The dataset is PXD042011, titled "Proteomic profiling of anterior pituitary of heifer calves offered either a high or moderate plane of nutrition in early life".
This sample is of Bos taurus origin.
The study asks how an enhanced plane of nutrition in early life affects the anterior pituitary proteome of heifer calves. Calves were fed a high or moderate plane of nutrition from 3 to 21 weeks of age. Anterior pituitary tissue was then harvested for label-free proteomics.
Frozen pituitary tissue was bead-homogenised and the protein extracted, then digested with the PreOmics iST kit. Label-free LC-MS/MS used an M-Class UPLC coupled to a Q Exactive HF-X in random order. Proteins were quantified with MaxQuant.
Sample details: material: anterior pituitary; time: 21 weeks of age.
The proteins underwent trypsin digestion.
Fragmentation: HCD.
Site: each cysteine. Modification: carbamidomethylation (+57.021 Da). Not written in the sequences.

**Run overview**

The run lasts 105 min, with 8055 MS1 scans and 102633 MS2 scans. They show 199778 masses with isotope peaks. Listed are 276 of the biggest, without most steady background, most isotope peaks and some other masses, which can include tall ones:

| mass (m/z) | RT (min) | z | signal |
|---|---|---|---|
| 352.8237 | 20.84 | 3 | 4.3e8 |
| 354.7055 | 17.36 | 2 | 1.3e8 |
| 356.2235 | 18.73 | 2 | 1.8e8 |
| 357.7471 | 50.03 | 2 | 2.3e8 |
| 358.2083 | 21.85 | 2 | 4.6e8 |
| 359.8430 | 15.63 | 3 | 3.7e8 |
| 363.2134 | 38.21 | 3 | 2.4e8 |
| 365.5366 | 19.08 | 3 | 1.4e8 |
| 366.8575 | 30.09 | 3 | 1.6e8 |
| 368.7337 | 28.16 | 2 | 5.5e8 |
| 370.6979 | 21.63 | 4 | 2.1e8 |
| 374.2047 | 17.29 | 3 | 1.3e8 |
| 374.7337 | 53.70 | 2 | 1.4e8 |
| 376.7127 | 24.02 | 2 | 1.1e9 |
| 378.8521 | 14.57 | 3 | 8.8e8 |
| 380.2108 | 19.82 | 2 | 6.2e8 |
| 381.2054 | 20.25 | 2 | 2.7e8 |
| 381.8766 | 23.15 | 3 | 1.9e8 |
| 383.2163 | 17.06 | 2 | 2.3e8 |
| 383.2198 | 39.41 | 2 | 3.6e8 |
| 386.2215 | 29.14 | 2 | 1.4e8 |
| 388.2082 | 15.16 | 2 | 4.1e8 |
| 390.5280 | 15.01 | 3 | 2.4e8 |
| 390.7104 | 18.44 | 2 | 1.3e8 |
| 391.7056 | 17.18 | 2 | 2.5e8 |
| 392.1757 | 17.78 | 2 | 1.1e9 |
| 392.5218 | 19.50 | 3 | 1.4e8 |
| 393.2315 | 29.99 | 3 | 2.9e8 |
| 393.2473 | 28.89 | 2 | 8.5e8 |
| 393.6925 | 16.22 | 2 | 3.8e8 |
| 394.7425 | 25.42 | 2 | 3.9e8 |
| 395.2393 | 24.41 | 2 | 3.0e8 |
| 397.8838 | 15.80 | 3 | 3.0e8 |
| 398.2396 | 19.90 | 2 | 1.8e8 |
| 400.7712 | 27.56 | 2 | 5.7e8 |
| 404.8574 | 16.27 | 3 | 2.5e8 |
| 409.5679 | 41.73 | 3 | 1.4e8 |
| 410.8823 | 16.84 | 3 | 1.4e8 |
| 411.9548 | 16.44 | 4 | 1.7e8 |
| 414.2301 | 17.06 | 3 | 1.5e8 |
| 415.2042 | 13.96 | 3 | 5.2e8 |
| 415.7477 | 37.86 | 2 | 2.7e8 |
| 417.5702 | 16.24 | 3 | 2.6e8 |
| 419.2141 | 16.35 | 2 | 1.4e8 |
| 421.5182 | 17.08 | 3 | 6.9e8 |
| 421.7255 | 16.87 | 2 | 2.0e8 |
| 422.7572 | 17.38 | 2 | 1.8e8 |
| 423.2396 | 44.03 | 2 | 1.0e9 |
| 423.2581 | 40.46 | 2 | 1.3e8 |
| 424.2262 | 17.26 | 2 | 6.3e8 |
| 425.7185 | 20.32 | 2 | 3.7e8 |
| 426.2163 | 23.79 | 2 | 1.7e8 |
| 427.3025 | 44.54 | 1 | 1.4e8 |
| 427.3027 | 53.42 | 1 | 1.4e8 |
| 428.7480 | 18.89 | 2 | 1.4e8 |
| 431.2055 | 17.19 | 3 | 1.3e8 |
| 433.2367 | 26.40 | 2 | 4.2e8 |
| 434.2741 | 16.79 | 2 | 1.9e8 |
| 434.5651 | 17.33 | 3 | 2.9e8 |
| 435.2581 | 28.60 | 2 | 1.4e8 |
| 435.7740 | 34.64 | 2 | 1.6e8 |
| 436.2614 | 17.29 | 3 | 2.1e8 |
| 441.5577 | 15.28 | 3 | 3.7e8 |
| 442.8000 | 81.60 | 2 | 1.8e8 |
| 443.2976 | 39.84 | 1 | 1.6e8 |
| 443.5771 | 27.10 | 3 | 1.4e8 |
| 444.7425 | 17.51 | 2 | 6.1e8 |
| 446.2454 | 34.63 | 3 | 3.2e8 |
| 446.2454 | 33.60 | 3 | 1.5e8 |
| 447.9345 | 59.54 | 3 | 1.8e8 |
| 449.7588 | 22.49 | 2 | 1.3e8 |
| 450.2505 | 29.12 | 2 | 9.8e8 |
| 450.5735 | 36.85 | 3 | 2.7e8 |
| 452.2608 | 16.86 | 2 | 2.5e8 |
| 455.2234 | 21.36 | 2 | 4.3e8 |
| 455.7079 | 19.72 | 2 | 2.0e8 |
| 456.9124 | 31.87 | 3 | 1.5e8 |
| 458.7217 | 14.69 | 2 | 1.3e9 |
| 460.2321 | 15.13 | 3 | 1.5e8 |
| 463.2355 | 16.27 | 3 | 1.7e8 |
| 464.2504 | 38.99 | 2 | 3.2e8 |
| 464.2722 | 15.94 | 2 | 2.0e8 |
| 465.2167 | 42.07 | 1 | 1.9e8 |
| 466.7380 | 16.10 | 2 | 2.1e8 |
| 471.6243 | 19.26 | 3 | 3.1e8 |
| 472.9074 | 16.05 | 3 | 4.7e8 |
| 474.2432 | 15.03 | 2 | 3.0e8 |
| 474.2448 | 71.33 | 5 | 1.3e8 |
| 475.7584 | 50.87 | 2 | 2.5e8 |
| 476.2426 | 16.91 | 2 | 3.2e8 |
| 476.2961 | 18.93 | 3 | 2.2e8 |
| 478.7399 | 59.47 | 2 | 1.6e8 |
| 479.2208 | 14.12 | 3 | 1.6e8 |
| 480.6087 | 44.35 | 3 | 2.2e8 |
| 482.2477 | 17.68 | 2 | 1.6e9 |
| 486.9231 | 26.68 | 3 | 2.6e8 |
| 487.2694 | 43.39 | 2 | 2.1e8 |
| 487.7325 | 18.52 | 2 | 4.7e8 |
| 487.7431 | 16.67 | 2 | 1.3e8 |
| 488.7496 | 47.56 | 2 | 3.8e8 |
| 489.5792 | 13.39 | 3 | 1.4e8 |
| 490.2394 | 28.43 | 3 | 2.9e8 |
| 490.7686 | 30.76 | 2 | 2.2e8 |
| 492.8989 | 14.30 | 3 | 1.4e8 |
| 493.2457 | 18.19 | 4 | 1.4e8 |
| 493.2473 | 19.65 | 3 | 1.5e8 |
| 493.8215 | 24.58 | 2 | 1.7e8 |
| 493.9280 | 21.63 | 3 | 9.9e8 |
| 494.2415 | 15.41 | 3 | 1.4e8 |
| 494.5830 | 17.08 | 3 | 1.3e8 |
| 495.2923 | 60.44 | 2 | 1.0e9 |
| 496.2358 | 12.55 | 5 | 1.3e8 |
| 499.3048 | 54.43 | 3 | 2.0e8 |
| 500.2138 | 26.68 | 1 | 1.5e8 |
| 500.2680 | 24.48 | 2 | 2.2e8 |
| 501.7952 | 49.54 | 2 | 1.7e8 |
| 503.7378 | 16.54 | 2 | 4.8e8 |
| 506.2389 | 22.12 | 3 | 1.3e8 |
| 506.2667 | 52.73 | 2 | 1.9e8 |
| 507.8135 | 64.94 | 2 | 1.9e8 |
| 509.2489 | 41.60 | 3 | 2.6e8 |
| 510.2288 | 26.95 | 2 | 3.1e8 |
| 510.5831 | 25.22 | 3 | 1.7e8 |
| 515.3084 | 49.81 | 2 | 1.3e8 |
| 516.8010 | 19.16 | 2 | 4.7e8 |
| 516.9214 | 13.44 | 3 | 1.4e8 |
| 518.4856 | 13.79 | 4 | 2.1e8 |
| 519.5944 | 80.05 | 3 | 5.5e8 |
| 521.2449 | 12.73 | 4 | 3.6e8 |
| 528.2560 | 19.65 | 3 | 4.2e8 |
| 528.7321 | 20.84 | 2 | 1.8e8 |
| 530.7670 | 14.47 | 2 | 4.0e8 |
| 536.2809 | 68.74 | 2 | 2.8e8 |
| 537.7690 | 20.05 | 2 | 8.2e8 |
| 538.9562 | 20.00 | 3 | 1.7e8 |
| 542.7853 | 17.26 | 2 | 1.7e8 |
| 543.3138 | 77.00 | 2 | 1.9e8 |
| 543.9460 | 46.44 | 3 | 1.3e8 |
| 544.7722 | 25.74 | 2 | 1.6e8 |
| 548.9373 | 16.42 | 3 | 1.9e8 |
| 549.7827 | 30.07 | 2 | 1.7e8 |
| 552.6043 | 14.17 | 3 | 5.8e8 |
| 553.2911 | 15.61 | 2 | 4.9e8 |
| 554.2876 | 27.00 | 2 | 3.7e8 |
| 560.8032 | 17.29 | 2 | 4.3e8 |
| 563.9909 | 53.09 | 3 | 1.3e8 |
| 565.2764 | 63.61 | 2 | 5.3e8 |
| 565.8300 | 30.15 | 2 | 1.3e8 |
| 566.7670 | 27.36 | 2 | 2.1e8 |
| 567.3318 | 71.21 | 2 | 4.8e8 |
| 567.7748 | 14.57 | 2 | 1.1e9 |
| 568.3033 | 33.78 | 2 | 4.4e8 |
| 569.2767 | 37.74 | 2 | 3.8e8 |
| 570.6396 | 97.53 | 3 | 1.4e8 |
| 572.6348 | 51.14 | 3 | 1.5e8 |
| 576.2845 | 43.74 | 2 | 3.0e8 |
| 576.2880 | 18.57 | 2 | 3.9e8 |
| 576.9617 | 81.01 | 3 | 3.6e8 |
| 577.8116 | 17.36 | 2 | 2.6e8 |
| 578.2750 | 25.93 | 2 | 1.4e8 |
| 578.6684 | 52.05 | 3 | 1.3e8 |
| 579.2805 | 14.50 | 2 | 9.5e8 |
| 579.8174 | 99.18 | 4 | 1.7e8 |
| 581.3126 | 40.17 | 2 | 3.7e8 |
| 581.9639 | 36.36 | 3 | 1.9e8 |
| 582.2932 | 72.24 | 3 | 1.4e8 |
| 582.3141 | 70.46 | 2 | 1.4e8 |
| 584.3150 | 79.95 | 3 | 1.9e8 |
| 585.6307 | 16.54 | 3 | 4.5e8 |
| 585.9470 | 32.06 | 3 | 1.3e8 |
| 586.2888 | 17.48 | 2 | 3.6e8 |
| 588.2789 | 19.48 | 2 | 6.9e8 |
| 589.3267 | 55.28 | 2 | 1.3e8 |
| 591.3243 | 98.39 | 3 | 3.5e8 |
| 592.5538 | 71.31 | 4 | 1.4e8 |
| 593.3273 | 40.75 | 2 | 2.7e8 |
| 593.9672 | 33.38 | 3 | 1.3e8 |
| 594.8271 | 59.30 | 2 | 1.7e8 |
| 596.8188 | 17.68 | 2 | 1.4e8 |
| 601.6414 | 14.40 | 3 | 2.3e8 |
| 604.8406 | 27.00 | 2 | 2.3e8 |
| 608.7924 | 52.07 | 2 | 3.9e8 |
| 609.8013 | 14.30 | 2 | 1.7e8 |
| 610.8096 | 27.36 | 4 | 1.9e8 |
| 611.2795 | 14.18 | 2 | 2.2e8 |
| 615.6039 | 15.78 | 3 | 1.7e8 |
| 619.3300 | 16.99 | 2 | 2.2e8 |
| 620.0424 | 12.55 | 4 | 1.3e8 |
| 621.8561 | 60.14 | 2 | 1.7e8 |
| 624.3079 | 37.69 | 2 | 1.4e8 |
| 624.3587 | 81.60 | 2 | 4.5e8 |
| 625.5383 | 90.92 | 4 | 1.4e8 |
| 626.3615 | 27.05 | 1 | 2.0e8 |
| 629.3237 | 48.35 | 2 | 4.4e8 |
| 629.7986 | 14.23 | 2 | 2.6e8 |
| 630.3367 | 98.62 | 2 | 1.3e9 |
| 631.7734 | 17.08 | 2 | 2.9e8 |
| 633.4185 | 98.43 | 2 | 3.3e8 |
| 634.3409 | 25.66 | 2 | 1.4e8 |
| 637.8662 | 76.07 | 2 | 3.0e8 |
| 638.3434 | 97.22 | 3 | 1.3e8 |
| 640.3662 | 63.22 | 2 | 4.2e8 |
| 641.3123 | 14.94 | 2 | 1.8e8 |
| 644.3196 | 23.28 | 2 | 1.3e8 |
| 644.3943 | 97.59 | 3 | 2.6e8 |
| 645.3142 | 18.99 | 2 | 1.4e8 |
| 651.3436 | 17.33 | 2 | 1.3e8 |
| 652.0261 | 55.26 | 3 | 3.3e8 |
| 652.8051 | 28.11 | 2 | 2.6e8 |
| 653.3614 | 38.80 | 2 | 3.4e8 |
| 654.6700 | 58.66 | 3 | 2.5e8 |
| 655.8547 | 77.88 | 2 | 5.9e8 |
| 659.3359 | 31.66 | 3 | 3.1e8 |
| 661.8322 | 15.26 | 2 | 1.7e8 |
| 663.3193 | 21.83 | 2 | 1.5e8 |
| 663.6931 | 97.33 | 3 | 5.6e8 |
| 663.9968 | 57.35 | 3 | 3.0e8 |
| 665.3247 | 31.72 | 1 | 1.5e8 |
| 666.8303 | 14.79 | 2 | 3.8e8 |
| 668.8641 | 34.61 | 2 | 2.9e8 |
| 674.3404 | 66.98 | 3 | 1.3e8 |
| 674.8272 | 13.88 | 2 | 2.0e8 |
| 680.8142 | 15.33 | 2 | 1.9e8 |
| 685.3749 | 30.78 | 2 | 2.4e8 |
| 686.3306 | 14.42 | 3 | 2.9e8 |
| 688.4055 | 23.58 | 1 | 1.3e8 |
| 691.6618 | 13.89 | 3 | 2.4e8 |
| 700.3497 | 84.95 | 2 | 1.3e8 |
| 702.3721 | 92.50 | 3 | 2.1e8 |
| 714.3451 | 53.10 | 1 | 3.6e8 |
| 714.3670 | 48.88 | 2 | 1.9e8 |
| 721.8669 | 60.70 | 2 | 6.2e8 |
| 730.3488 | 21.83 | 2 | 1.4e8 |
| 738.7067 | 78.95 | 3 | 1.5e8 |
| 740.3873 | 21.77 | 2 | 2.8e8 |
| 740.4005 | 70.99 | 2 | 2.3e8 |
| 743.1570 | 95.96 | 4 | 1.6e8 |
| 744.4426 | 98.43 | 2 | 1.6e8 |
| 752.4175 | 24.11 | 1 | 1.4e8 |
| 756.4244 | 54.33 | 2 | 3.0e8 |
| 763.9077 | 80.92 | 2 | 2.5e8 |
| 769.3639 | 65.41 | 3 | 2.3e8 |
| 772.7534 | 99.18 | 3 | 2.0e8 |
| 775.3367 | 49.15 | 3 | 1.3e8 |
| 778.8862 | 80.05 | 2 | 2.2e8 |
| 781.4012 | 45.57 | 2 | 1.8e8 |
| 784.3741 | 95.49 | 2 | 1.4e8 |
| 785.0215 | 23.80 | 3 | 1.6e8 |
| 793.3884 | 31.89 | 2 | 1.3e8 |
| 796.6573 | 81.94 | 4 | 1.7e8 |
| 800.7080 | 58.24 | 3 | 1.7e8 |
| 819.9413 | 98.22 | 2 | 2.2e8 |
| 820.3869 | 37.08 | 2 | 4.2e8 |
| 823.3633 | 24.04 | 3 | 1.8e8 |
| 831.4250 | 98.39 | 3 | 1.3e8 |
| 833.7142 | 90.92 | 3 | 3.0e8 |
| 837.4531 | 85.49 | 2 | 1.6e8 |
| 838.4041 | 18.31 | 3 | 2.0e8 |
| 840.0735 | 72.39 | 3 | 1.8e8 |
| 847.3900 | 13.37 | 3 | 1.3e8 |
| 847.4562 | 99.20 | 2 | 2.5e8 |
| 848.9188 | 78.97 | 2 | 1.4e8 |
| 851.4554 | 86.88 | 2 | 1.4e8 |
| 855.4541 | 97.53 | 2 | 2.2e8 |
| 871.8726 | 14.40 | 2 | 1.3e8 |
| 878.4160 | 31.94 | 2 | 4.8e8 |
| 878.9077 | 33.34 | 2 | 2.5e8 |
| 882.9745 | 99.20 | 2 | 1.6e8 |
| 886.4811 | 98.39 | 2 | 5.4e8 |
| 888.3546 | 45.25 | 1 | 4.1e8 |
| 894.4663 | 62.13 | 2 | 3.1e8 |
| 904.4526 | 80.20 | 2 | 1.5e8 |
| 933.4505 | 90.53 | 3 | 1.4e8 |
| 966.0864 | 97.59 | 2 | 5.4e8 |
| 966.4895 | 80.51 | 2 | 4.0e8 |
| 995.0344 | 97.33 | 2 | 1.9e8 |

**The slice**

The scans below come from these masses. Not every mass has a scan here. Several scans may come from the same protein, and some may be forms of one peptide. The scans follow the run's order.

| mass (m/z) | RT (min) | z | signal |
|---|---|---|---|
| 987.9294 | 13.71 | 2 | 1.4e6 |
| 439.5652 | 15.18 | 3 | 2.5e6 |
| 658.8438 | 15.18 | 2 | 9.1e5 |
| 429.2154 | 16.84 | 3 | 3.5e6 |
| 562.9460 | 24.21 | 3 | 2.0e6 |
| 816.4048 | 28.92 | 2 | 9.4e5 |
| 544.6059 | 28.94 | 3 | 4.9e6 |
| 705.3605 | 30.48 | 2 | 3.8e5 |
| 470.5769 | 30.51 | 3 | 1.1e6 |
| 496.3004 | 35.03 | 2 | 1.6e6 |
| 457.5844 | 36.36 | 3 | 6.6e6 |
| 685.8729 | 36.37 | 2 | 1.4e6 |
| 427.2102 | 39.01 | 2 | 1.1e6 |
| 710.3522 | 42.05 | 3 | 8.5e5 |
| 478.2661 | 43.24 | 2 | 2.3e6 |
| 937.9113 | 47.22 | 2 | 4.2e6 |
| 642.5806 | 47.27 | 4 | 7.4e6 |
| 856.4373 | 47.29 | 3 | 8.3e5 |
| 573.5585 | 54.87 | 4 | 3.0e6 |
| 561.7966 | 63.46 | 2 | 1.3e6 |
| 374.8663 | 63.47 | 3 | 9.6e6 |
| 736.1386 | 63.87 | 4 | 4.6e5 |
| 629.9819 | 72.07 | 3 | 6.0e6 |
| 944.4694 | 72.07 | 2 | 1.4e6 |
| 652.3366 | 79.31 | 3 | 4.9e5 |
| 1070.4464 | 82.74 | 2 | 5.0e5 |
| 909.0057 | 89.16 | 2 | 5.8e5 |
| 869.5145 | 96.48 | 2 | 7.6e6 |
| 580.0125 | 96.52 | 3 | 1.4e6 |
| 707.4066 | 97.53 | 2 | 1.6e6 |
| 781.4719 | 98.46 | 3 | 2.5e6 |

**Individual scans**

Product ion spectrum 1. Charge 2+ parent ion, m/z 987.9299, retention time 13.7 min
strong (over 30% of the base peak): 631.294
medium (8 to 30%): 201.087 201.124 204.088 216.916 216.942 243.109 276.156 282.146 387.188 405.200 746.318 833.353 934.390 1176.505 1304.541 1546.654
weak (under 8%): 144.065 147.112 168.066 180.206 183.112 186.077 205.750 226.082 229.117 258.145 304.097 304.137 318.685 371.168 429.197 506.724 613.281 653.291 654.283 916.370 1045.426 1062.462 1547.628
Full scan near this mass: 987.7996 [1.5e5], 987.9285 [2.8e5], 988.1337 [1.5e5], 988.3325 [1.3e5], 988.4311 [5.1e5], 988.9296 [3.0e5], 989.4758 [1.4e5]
Candidate: EVAENQQNQTSDPEEEK - near certain, 99%
Matched peaks: 147.112 is y1+ | 276.156 is y2+ | 405.200 is y3+ | 631.294 is y5+ | 746.318 is y6+ | 833.353 is y7+ | 934.390 is y8+ | 1062.462 is y9+ | 1176.505 is y10+ | 1304.541 is y11+ | 1546.654 is y13+ | 229.117 is b2+ | 429.197 is b4+ | 258.145 is y2-H2O+ | 387.188 is y3-H2O+ | 613.281 is y5-H2O+ | 1045.426 is y9-NH3+ | 282.146 is b3-H2O+ | 653.291 is b6-H2O+ | 654.283 is b6-NH3+ | 201.124 is a2+ | 201.087 is int(AE) | 243.109 is int(NQ) | 371.168 is int(NQQ)

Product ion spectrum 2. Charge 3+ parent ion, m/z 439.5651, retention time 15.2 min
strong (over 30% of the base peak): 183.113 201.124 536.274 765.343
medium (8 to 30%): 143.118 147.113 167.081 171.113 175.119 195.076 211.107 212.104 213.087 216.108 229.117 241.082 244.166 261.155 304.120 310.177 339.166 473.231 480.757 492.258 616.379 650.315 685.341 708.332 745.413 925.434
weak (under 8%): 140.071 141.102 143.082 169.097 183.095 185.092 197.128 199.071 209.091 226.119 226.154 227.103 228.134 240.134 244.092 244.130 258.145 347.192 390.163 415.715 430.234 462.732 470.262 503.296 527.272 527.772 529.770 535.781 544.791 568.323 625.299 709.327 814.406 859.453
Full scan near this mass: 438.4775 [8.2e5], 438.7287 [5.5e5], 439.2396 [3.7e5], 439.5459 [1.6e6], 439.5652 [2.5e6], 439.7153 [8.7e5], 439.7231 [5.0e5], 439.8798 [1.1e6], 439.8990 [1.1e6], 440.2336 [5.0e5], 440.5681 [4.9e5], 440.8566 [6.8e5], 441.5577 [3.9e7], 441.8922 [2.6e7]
Candidate: EVQTNELRAEK - near certain, 99%
Matched peaks: 147.113 is y1+ | 347.192 is y3+ | 503.296 is y4+ | 616.379 is y5+ | 745.413 is y6+ | 859.453 is y7+ | 430.234 is y7++ | 480.757 is y8++ | 544.791 is y9++ | 229.117 is b2+ | 814.406 is b7+ | 258.145 is y2-H2O+ | 535.781 is y9-H2O++ | 536.274 is y9-NH3++ | 211.107 is b2-H2O+ | 339.166 is b3-H2O+ | 201.124 is a2+

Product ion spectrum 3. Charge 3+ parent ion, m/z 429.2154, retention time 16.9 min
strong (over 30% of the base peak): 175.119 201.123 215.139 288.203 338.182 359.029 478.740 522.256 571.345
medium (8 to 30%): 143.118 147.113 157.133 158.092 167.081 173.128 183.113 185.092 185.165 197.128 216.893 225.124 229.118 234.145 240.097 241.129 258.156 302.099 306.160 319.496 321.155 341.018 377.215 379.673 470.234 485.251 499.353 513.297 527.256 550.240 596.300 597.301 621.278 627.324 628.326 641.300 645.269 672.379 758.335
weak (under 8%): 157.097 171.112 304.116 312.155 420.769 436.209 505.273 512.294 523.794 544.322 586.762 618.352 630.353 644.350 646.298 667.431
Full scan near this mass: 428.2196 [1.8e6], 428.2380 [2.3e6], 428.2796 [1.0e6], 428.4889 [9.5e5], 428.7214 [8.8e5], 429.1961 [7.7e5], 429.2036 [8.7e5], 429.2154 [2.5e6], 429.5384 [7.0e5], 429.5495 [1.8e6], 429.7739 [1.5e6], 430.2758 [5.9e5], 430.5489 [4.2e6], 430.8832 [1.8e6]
Candidate: ELSPGRGPGEMR - very likely, 90%
Matched peaks: 175.119 is y1+ | 306.160 is y2+ | 646.298 is y6+ | 478.740 is y9++ | 319.496 is y9+++ | 522.256 is y10++ | 158.092 is y1-NH3+ | 225.124 is b2-H2O+ | 312.155 is b3-H2O+ | 215.139 is a2+

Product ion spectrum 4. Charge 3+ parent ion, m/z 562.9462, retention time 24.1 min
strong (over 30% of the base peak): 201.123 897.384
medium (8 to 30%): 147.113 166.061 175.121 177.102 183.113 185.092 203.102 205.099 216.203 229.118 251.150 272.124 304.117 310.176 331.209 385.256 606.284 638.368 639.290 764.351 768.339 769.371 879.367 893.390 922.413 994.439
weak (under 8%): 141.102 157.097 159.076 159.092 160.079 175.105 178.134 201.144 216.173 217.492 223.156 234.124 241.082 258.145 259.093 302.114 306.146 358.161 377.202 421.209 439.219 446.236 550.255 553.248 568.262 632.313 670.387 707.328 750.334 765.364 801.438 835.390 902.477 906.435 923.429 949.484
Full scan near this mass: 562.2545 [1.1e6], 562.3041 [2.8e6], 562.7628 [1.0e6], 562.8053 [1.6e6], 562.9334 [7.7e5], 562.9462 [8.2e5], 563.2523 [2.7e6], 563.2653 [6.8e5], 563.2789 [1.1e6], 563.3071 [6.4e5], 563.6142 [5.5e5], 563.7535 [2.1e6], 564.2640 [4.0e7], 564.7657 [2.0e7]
Candidate: LHTGWSVHTYQTEK - very likely, 90%
Matched peaks: 147.113 is y1+ | 377.202 is y3+ | 769.371 is y6+ | 906.435 is y7+ | 251.150 is b2+ | 258.145 is y2-H2O+ | 223.156 is a2+ | 159.092 is imm(W)
Likely interfering peptide: TTSAGTGGMWR [z=2] - 203.102 is b2+ | 606.284 is y5+ | 707.328 is y6+ | 764.351 is y7+ | 835.390 is y8+ | 922.413 is y9+

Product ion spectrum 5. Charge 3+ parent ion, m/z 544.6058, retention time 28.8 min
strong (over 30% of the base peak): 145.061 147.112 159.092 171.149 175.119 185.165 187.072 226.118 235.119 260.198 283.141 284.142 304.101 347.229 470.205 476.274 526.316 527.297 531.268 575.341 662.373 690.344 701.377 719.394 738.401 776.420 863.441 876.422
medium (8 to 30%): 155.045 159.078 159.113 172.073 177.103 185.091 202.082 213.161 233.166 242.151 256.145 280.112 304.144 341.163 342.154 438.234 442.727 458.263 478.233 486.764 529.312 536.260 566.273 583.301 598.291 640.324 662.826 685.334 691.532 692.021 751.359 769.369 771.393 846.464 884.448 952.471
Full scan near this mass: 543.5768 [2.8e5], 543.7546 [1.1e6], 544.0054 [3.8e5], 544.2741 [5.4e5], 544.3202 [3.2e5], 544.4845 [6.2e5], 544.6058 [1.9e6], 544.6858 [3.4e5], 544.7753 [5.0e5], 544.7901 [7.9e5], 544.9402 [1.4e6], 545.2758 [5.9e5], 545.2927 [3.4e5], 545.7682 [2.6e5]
Candidate: GNKPWGESGGSVESLK - near certain, 99%
Matched peaks: 147.112 is y1+ | 260.198 is y2+ | 347.229 is y3+ | 476.274 is y4+ | 575.341 is y5+ | 662.373 is y6+ | 719.394 is y7+ | 776.420 is y8+ | 863.441 is y9+ | 172.073 is b2+ | 583.301 is b5+ | 640.324 is b6+ | 769.369 is b7+ | 458.263 is y4-H2O+ | 701.377 is y7-H2O+ | 155.045 is b2-NH3+ | 283.141 is b3-NH3+ | 566.273 is b5-NH3+ | 751.359 is b7-H2O+ | 145.061 is int(SG) | 159.078 is int(GE-CO) | 187.072 is int(GE) | 202.082 is int(SGG) | 256.145 is int(PW-CO) | 284.142 is int(PW) | 341.163 is int(PWG) | 470.205 is int(PWGE) | 159.092 is imm(W)

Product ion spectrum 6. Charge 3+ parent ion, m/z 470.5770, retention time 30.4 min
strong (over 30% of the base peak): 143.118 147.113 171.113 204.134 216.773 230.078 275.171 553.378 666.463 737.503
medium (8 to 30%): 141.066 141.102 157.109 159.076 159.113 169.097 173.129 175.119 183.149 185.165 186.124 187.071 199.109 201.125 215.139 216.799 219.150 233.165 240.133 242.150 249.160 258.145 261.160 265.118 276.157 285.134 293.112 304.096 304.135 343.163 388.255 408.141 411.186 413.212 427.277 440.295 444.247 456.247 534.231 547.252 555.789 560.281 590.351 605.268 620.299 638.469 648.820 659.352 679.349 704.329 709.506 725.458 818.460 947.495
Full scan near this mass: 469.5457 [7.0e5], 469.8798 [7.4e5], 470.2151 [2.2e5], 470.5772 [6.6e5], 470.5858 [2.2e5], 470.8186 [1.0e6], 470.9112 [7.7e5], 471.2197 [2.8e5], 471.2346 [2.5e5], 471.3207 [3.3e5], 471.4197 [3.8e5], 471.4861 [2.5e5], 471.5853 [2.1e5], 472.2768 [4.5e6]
Candidate: LGEYEDISKVEK - near certain, 99%
Matched peaks: 147.113 is y1+ | 276.157 is y2+ | 590.351 is y5+ | 818.460 is y7+ | 947.495 is y8+ | 555.789 is y9++ | 648.820 is y11++ | 171.113 is b2+ | 258.145 is y2-H2O+ | 143.118 is a2+

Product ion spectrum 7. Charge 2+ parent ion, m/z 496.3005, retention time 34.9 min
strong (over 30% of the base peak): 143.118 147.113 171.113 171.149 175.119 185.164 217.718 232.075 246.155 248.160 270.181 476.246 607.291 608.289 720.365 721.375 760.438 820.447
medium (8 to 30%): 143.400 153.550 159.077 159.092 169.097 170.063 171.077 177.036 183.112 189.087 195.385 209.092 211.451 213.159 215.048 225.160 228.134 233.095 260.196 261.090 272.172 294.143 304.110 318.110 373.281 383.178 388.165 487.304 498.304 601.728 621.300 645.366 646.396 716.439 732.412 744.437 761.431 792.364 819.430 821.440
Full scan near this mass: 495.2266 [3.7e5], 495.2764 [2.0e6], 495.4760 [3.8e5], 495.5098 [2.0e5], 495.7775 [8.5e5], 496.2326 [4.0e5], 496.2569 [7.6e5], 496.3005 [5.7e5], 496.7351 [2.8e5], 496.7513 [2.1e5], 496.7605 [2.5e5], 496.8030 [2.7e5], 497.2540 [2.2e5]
Candidate: unknown

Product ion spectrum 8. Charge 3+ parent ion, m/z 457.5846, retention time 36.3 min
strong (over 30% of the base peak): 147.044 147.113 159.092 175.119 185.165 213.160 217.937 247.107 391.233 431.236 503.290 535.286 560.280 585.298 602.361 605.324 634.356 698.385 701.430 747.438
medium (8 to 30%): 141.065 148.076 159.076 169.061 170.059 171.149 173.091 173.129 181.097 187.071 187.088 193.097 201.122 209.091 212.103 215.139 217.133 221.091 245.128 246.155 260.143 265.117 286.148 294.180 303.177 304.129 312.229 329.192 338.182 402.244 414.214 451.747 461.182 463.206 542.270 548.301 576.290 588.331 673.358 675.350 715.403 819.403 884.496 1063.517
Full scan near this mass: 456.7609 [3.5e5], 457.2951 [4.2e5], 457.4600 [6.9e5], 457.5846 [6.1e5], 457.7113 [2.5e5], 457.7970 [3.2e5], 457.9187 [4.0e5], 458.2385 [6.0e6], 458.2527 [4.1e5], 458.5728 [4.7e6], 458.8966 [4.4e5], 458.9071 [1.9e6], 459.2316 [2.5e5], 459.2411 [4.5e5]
Candidate: AERLDILEQQR - near certain, 99%
Matched peaks: 175.119 is y1+ | 303.177 is y2+ | 431.236 is y3+ | 560.280 is y4+ | 673.358 is y5+ | 585.298 is b5+ | 698.385 is b6+ | 286.148 is y2-NH3+ | 542.270 is y4-H2O+ | 173.091 is a2+ | 329.192 is a3+

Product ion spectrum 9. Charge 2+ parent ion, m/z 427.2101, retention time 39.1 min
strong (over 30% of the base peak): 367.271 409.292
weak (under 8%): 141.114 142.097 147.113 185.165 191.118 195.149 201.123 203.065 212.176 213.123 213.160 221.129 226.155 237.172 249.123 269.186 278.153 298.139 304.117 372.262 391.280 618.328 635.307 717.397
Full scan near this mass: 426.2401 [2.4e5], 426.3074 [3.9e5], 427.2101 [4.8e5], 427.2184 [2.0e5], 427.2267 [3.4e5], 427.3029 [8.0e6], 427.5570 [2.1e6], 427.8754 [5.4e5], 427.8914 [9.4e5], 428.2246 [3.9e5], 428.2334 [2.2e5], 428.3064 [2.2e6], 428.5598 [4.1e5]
Candidate: AFLEDMK - very likely, 90%
Matched peaks: 147.113 is y1+ | 278.153 is y2+ | 635.307 is y5+ | 191.118 is a2+

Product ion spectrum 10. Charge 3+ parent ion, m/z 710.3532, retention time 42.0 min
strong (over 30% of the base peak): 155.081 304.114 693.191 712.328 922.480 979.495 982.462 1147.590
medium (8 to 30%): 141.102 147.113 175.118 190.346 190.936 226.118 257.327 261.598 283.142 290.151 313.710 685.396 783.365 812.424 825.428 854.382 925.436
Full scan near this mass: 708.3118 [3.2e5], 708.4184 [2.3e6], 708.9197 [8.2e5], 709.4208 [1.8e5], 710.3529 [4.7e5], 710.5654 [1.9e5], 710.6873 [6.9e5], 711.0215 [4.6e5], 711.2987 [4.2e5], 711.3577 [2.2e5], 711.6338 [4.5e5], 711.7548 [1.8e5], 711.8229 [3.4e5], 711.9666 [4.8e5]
Candidate: REEEPAAAAGPAGPGPYGYIR - very likely, 90%
Matched peaks: 175.118 is y1+ | 825.428 is y7+ | 922.480 is y8+ | 979.495 is y9+ | 1147.590 is y11+ | 712.328 is b6+ | 783.365 is b7+ | 925.436 is b9+ | 982.462 is b10+ | 155.081 is int(GP) | 226.118 is int(AGP) | 283.142 is int(GPAG)

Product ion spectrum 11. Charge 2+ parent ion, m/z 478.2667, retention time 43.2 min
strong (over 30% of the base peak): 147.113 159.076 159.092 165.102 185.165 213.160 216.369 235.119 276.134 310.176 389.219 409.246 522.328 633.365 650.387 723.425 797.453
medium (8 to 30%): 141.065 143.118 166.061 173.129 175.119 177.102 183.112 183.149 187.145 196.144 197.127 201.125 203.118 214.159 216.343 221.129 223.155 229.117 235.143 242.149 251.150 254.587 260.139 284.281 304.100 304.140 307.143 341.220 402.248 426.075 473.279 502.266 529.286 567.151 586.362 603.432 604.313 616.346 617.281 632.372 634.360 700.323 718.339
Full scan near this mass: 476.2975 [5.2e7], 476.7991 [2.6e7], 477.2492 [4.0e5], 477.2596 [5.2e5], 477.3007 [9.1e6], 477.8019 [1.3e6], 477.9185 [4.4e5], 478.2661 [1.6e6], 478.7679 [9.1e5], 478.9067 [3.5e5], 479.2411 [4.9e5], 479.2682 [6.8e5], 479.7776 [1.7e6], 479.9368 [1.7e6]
Candidate: GTFQIVYK - near certain, 99%
Matched peaks: 147.113 is y1+ | 310.176 is y2+ | 409.246 is y3+ | 522.328 is y4+ | 650.387 is y5+ | 797.453 is y6+ | 159.076 is b2+ | 633.365 is y5-NH3+ | 141.065 is b2-H2O+ | 341.220 is int(QIV) | 389.219 is int(FQI)

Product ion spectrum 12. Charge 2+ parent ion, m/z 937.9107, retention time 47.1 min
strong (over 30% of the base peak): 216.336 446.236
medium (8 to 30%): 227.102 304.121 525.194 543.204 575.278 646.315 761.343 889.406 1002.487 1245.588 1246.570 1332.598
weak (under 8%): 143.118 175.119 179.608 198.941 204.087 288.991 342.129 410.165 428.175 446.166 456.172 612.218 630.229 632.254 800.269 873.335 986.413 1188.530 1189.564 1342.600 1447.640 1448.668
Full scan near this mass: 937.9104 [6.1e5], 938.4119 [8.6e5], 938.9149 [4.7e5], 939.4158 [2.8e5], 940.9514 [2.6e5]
Candidate: SGGPEDSGWLQDAEPSSR - near certain, 99%
Matched peaks: 175.119 is y1+ | 446.236 is y4+ | 575.278 is y5+ | 646.315 is y6+ | 761.343 is y7+ | 889.406 is y8+ | 1002.487 is y9+ | 1245.588 is y11+ | 1332.598 is y12+ | 1447.640 is y13+ | 428.175 is b5+ | 543.204 is b6+ | 630.229 is b7+ | 873.335 is b9+ | 986.413 is b10+ | 410.165 is b5-H2O+ | 525.194 is b6-H2O+ | 612.218 is b7-H2O+ | 227.102 is int(PE) | 342.129 is int(PED) | 446.166 is int(DSGW)

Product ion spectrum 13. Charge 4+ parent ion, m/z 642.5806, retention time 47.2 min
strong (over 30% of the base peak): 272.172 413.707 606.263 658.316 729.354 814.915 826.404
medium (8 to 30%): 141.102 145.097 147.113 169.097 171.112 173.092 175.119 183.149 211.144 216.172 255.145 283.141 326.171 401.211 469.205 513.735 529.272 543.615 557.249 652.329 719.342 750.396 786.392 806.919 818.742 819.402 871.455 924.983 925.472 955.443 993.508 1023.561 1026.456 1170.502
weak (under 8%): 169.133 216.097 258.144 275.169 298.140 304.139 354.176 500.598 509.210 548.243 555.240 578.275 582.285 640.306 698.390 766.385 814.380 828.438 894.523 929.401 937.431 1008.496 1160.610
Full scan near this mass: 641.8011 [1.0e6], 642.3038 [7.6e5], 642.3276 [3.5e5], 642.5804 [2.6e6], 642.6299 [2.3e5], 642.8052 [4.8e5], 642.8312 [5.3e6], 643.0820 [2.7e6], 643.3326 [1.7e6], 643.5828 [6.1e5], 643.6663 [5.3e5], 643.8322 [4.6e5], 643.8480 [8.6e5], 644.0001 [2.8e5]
Candidate: IPGQADHPSFRPLPVEPAEQEPR - near certain, 99%
Matched peaks: 175.119 is y1+ | 272.172 is y2+ | 401.211 is y3+ | 529.272 is y4+ | 658.316 is y5+ | 729.354 is y6+ | 826.404 is y7+ | 413.707 is y7++ | 955.443 is y8+ | 924.983 is y16++ | 993.508 is y17++ | 786.392 is y21+++ | 818.742 is y22+++ | 211.144 is b2+ | 582.285 is b6+ | 719.342 is b7+ | 652.329 is b12++ | 871.455 is b16++ | 255.145 is y2-NH3+ | 640.306 is y5-H2O+ | 937.431 is y8-H2O+ | 750.396 is y13-H2O++ | 183.149 is a2+ | 141.102 is int(PA-CO) | 169.097 is int(PA) | 283.141 is int(PGQ) | 298.140 is int(EPA) | 326.171 is int(PVE) | 354.176 is int(PGQA) | 469.205 is int(PGQAD) | 555.240 is int(PAEQE) | 606.263 is int(PGQADH)

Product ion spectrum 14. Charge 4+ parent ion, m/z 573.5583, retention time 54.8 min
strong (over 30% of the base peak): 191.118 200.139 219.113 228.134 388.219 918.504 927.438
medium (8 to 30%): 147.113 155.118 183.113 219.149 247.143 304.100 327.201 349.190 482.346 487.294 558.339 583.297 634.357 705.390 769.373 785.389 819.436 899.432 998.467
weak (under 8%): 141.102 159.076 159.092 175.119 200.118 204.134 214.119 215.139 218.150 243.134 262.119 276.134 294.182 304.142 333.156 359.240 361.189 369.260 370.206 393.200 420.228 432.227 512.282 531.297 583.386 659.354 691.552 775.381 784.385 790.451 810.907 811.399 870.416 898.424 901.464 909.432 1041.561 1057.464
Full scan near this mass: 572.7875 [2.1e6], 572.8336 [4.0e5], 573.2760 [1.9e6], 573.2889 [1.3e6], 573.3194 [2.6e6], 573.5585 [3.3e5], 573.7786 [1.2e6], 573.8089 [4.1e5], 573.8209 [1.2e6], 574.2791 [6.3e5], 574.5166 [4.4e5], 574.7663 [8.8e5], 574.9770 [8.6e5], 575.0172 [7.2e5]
Candidate: RIVITGDADIDHDQALAQAIR - very likely, 90%
Matched peaks: 175.119 is y1+ | 359.240 is y3+ | 487.294 is y4+ | 558.339 is y5+ | 369.260 is b3+ | 482.346 is b4+ | 583.386 is b5+ | 775.381 is b14++ | 810.907 is b15++
Likely interfering peptide: NIVNAFVPSGK [z=2] - 147.113 is y1+ | 204.134 is y2+ | 228.134 is b2+ | 327.201 is b3+ | 388.219 is y4+ | 512.282 is b5+ | 634.357 is y6+ | 659.354 is b6+ | 705.390 is y7+ | 819.436 is y8+ | 918.504 is y9+

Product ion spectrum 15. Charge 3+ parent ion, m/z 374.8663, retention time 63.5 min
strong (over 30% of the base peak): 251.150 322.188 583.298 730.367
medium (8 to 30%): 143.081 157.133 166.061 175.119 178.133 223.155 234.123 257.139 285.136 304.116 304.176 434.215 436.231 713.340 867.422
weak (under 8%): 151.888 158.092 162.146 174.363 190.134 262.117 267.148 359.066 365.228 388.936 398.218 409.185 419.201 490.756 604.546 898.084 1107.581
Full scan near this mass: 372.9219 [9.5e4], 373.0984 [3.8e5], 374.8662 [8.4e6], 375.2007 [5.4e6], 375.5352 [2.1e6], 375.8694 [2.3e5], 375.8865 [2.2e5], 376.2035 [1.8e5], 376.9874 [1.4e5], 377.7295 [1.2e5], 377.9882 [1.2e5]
Candidate: AALHFFNFR - near certain, 99%
Matched peaks: 175.119 is y1+ | 322.188 is y2+ | 436.231 is y3+ | 583.298 is y4+ | 730.367 is y5+ | 867.422 is y6+ | 434.215 is y6++ | 490.756 is y7++ | 143.081 is b2+ | 158.092 is y1-NH3+ | 304.176 is y2-H2O+ | 419.201 is y3-NH3+ | 713.340 is y5-NH3+ | 223.155 is int(LH-CO) | 234.123 is int(FN-CO) | 251.150 is int(LH) | 257.139 is int(HF-CO) | 262.117 is int(FN) | 285.136 is int(HF) | 398.218 is int(LHF) | 409.185 is int(FFN)

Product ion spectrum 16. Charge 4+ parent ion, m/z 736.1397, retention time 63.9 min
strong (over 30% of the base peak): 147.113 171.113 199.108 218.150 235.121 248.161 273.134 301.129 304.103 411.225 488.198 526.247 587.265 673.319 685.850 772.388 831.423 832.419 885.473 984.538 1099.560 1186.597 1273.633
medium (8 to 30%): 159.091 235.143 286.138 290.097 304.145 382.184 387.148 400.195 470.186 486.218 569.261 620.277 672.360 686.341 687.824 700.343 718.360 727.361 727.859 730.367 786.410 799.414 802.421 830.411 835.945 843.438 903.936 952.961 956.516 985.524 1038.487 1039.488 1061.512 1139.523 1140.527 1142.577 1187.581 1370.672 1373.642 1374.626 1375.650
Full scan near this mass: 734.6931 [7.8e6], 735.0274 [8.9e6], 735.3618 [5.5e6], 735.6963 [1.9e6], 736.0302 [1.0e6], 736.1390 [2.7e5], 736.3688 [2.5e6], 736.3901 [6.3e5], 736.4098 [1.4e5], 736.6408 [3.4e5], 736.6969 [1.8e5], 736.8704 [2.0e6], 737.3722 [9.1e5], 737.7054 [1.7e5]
Candidate: IKEETEIIEGEVVEIQIDRPATGTGSK - very likely, 90%
Matched peaks: 147.113 is y1+ | 718.360 is y8+ | 672.360 is y13++ | 786.410 is y15++ | 835.945 is y16++ | 730.367 is b6+ | 843.438 is b7+ | 956.516 is b8+ | 1142.577 is b10+ | 1370.672 is b12+ | 685.850 is b12++ | 700.343 is y8-H2O+
Likely interfering peptide: TPSSDVLVFDYTK [z=2] - 286.138 is b3+ | 526.247 is y4+ | 799.414 is b8+ | 1099.560 is y9+

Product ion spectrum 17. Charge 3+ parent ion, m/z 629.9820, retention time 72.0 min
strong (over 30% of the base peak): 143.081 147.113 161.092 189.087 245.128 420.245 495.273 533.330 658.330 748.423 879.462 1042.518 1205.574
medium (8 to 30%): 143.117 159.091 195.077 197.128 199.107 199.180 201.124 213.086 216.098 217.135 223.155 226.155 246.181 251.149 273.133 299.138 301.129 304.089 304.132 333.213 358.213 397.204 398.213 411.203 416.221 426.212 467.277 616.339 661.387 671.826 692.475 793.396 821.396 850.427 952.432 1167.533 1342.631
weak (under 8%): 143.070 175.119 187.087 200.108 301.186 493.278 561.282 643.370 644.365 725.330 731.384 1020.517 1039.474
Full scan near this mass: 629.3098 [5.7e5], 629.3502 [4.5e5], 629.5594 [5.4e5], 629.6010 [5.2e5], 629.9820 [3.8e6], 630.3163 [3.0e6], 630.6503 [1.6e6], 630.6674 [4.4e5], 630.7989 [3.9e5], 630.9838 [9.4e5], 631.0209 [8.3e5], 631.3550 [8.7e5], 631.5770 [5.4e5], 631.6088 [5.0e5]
Candidate: STPFLHYYMSQISSVK - near certain, 99%
Matched peaks: 147.113 is y1+ | 246.181 is y2+ | 333.213 is y3+ | 420.245 is y4+ | 533.330 is y5+ | 661.387 is y6+ | 748.423 is y7+ | 879.462 is y8+ | 1042.518 is y9+ | 671.826 is y11++ | 850.427 is y14++ | 189.087 is b2+ | 643.370 is y6-H2O+ | 644.365 is y6-NH3+ | 793.396 is y13-NH3++ | 161.092 is a2+ | 199.107 is int(TP) | 201.124 is int(IS) | 216.098 is int(SQ) | 217.135 is int(PF-CO) | 223.155 is int(LH-CO) | 245.128 is int(PF) | 251.149 is int(LH) | 273.133 is int(HY-CO) | 301.129 is int(HY) | 358.213 is int(PFL) | 495.273 is int(PFLH) | 561.282 is int(FLHY) | 658.330 is int(PFLHY) | 821.396 is int(PFLHYY)

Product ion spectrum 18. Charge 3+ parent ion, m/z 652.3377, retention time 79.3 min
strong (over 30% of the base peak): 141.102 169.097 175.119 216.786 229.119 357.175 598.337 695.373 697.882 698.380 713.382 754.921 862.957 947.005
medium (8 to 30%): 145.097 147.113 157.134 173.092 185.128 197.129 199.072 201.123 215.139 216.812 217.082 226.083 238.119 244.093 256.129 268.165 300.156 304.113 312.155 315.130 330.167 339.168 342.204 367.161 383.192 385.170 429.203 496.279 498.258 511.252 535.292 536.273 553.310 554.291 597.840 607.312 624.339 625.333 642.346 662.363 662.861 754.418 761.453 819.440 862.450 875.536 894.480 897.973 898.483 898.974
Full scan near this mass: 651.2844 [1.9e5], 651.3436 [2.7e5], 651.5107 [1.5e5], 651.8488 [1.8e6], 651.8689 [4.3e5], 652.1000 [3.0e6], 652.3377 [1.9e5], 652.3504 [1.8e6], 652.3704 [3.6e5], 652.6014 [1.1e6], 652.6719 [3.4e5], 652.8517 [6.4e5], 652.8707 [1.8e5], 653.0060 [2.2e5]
Candidate: LADLDEYLQNLNHIQR - very likely, 90%
Matched peaks: 175.119 is y1+ | 553.310 is y4+ | 894.480 is y7+ | 185.128 is b2+ | 300.156 is b3+ | 157.134 is a2+

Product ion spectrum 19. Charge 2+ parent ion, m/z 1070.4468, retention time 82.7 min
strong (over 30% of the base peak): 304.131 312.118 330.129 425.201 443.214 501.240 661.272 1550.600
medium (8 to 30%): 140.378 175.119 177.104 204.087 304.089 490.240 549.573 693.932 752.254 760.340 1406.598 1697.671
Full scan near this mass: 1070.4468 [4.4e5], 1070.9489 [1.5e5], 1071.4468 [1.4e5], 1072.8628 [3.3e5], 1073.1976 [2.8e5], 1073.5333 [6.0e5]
Candidate: (+42.01)-ADTIFGSGCDQWVCPNDR - very likely, 90%
Matched peaks: 175.119 is y1+ | 501.240 is y4+ | 661.272 is y5+ | 760.340 is y6+ | 1550.600 is y13+ | 1697.671 is y14+ | 330.129 is b3+ | 443.214 is b4+ | 312.118 is b3-H2O+ | 425.201 is b4-H2O+

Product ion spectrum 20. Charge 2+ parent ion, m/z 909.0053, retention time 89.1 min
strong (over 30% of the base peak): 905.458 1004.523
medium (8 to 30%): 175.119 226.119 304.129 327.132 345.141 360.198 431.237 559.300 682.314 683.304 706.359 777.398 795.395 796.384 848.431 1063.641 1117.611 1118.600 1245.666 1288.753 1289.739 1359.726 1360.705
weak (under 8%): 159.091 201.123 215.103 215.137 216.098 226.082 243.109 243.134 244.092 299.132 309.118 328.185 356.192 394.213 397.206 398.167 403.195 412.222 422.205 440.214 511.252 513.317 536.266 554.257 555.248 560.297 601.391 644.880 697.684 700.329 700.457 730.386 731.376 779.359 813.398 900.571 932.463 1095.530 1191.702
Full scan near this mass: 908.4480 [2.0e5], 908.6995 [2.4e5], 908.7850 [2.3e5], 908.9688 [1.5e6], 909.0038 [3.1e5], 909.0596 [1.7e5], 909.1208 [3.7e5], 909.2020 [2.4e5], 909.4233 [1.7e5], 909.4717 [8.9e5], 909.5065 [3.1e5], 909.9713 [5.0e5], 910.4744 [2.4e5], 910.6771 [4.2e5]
Candidate: VDLSNPQYTVVVEIIK - very likely, 90%
Matched peaks: 601.391 is y5+ | 700.457 is y6+ | 900.571 is y8+ | 1063.641 is y9+ | 1191.702 is y10+ | 1288.753 is y11+ | 644.880 is y11++ | 215.103 is b2+ | 328.185 is b3+ | 397.206 is b4-H2O+ | 511.252 is b5-H2O+
Likely interfering peptide: ENTLNQLVGAAFGAAGQR [z=2] - 175.119 is y1+ | 244.092 is b2+ | 345.141 is b3+ | 360.198 is y3+ | 431.237 is y4+ | 700.329 is b6+ | 706.359 is y7+ | 777.398 is y8+ | 905.458 is y10+ | 1004.523 is y11+ | 1117.611 is y12+ | 1245.666 is y13+

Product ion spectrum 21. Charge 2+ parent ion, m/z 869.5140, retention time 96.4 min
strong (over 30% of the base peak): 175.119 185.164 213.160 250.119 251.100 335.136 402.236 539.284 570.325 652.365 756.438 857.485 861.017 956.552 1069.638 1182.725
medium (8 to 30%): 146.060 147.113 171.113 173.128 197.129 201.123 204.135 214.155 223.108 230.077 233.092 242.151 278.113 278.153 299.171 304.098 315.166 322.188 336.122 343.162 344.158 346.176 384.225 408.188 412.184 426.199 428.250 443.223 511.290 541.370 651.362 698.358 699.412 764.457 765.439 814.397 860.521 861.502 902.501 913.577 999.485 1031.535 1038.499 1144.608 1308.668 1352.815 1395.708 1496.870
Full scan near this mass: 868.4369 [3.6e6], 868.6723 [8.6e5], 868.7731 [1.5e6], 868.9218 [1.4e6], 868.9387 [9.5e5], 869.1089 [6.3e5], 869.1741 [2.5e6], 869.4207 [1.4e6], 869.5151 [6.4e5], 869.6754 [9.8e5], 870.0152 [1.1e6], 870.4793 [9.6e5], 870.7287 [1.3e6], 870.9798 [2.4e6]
Candidate: QLGSGLLLVTGPLSLNR - near certain, 99%
Matched peaks: 175.119 is y1+ | 699.412 is y6+ | 756.438 is y7+ | 857.485 is y8+ | 956.552 is y9+ | 1069.638 is y10+ | 1182.725 is y11+ | 1352.815 is y13+ | 1496.870 is y15+ | 242.151 is b2+ | 299.171 is b3+ | 443.223 is b5+ | 426.199 is b5-NH3+ | 539.284 is b6-NH3+ | 652.365 is b7-NH3+ | 764.457 is b8-H2O+ | 765.439 is b8-NH3+ | 214.155 is a2+ | 860.521 is precursor-H2O++ | 171.113 is int(LG) | 173.128 is int(VT-CO) | 185.164 is int(LV-CO) | 201.123 is int(VT) | 213.160 is int(LV) | 315.166 is int(SLN) | 428.250 is int(LSLN) | 861.017 is precursor-H2O++ isotope

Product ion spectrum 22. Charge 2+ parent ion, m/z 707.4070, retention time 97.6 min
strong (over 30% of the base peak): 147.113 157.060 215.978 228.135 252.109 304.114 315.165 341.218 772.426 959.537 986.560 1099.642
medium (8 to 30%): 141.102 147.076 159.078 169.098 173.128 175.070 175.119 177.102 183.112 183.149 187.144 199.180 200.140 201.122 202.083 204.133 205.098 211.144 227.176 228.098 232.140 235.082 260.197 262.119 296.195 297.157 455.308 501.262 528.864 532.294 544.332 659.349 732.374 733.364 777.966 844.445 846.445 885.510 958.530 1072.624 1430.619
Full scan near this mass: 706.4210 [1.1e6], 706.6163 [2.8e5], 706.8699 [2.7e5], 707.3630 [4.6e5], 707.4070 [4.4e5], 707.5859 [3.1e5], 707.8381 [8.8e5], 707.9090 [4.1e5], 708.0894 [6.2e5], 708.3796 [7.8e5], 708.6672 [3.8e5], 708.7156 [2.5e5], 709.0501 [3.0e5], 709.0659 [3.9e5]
Candidate: NSLLTILDQLQR - near certain, 99%
Matched peaks: 175.119 is y1+ | 659.349 is y5+ | 772.426 is y6+ | 885.510 is y7+ | 986.560 is y8+ | 1099.642 is y9+ | 202.083 is b2+ | 315.165 is b3+ | 297.157 is b3-H2O+

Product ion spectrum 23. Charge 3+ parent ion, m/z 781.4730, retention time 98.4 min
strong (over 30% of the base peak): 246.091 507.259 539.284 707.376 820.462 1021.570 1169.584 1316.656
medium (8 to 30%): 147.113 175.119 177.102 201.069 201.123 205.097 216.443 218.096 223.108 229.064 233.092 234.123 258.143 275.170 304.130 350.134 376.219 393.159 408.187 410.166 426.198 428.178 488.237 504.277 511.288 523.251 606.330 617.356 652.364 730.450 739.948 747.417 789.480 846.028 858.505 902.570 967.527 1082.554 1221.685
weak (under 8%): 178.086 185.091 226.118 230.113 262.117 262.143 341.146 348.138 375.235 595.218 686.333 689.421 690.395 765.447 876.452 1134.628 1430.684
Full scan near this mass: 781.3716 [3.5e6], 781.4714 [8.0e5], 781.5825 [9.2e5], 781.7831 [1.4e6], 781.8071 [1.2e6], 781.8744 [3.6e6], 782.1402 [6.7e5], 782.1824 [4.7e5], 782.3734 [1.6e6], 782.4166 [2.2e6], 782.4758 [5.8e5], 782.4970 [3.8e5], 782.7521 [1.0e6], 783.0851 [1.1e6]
Candidate: (-17.03)-QLGSGLLLVTGPLSLNRVPLRR - very likely, 90%
Matched peaks: 175.119 is y1+ | 689.421 is y12++ | 739.948 is y13++ | 789.480 is y14++ | 846.028 is y15++ | 902.570 is y16++ | 426.198 is b5+ | 539.284 is b6+ | 652.364 is b7+ | 765.447 is b8+ | 408.187 is b5-H2O+ | 511.288 is a6+
Likely interfering peptide: MNFSDFLTVMTQK [z=2] - 147.113 is y1+ | 246.091 is b2+ | 275.170 is y2+ | 376.219 is y3+ | 393.159 is b3+ | 507.259 is y4+ | 595.218 is b5+ | 606.330 is y5+ | 707.376 is y6+ | 820.462 is y7+ | 967.527 is y8+ | 1082.554 is y9+ | 1169.584 is y10+ | 1316.656 is y11+

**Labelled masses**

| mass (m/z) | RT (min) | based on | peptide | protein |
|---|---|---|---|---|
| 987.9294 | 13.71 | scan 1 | EVAENQQNQTSDPEEEK | EPB41L2 |
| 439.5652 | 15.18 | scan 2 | EVQTNELRAEK | EPB41L2 |
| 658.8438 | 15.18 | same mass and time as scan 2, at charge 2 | EVQTNELRAEK | EPB41L2 |
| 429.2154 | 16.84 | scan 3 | ELSPGRGPGEMR | EPB41L2 |
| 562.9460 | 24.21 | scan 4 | LHTGWSVHTYQTEK | RPH3AL |
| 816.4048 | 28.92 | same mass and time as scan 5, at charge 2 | GNKPWGESGGSVESLK | RPH3AL |
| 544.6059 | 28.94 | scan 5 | GNKPWGESGGSVESLK | RPH3AL |
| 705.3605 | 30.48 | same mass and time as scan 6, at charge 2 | LGEYEDISKVEK | TBCB |
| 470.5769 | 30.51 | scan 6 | LGEYEDISKVEK | TBCB |
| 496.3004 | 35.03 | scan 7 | unknown | - |
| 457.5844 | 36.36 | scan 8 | AERLDILEQQR | RPH3AL |
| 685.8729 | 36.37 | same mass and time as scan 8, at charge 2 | AERLDILEQQR | RPH3AL |
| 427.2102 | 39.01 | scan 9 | AFLEDMK | THUMPD1 |
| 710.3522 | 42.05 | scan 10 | REEEPAAAAGPAGPGPYGYIR | TRMT2A |
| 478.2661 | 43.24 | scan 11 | GTFQIVYK | THUMPD1 |
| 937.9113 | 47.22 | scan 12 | SGGPEDSGWLQDAEPSSR | RARRES1 |
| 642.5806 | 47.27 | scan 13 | IPGQADHPSFRPLPVEPAEQEPR | RPH3AL |
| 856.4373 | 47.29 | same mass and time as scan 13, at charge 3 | IPGQADHPSFRPLPVEPAEQEPR | RPH3AL |
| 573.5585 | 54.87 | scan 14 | RIVITGDADIDHDQALAQAIR | EPB41L2 |
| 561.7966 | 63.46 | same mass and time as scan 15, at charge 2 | AALHFFNFR | RARRES1 |
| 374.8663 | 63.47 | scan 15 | AALHFFNFR | RARRES1 |
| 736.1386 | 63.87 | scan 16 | IKEETEIIEGEVVEIQIDRPATGTGSK | RUVBL2 |
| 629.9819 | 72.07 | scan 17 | STPFLHYYMSQISSVK | RARRES1 |
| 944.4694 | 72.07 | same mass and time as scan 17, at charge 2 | STPFLHYYMSQISSVK | RARRES1 |
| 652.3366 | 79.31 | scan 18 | LADLDEYLQNLNHIQR | DYNC2H1 |
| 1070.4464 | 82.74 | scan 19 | (+42.01)-ADTIFGSGCDQWVCPNDR | RPH3AL |
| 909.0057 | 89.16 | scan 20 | VDLSNPQYTVVVEIIK | THUMPD1 |
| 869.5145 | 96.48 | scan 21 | QLGSGLLLVTGPLSLNR | RPL6 |
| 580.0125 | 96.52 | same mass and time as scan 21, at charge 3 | QLGSGLLLVTGPLSLNR | RPL6 |
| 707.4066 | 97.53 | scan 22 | NSLLTILDQLQR | DYNC2H1 |
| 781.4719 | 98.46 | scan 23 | (-17.03)-QLGSGLLLVTGPLSLNRVPLRR | RPL6 |

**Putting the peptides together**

- Scans 1, 2, 3 and 14: 4 peptides of Protein 4.1 (EPB41L2, A0A3Q1LWK1). These scans cover residues 29-45, 184-194, 753-764 and 999-1019 of its 1046 residues.
- Scans 4, 5, 8, 13 and 19: 5 peptides of Rab effector Noc2 (RPH3AL, Q58D79). These scans cover residues 2-19, 27-40, 62-72, 168-190 and 235-250 of its 292 residues.
- Scans 9, 11 and 20: 3 peptides of THUMP domain-containing protein 1 (THUMPD1, Q24K03). These scans cover residues 171-177, 194-201 and 230-245 of its 357 residues.
- Scans 12, 15 and 17: 3 peptides of Retinoic acid receptor responder (Tazarotene induced) 1 (RARRES1, Q0P5D6). These scans cover residues 39-56, 64-72 and 202-217 of its 289 residues.
- Scans 18 and 22: 2 peptides of Cytoplasmic dynein 2 heavy chain 1 (DYNC2H1, A0AAA9TWT4). These scans cover residues 1332-1347 and 1399-1410 of its 4314 residues.
- Scans 21 and 23: 2 peptides of Large ribosomal subunit protein eL6 (RPL6, Q58DQ3). These scans cover residues 166-187 of its 287 residues.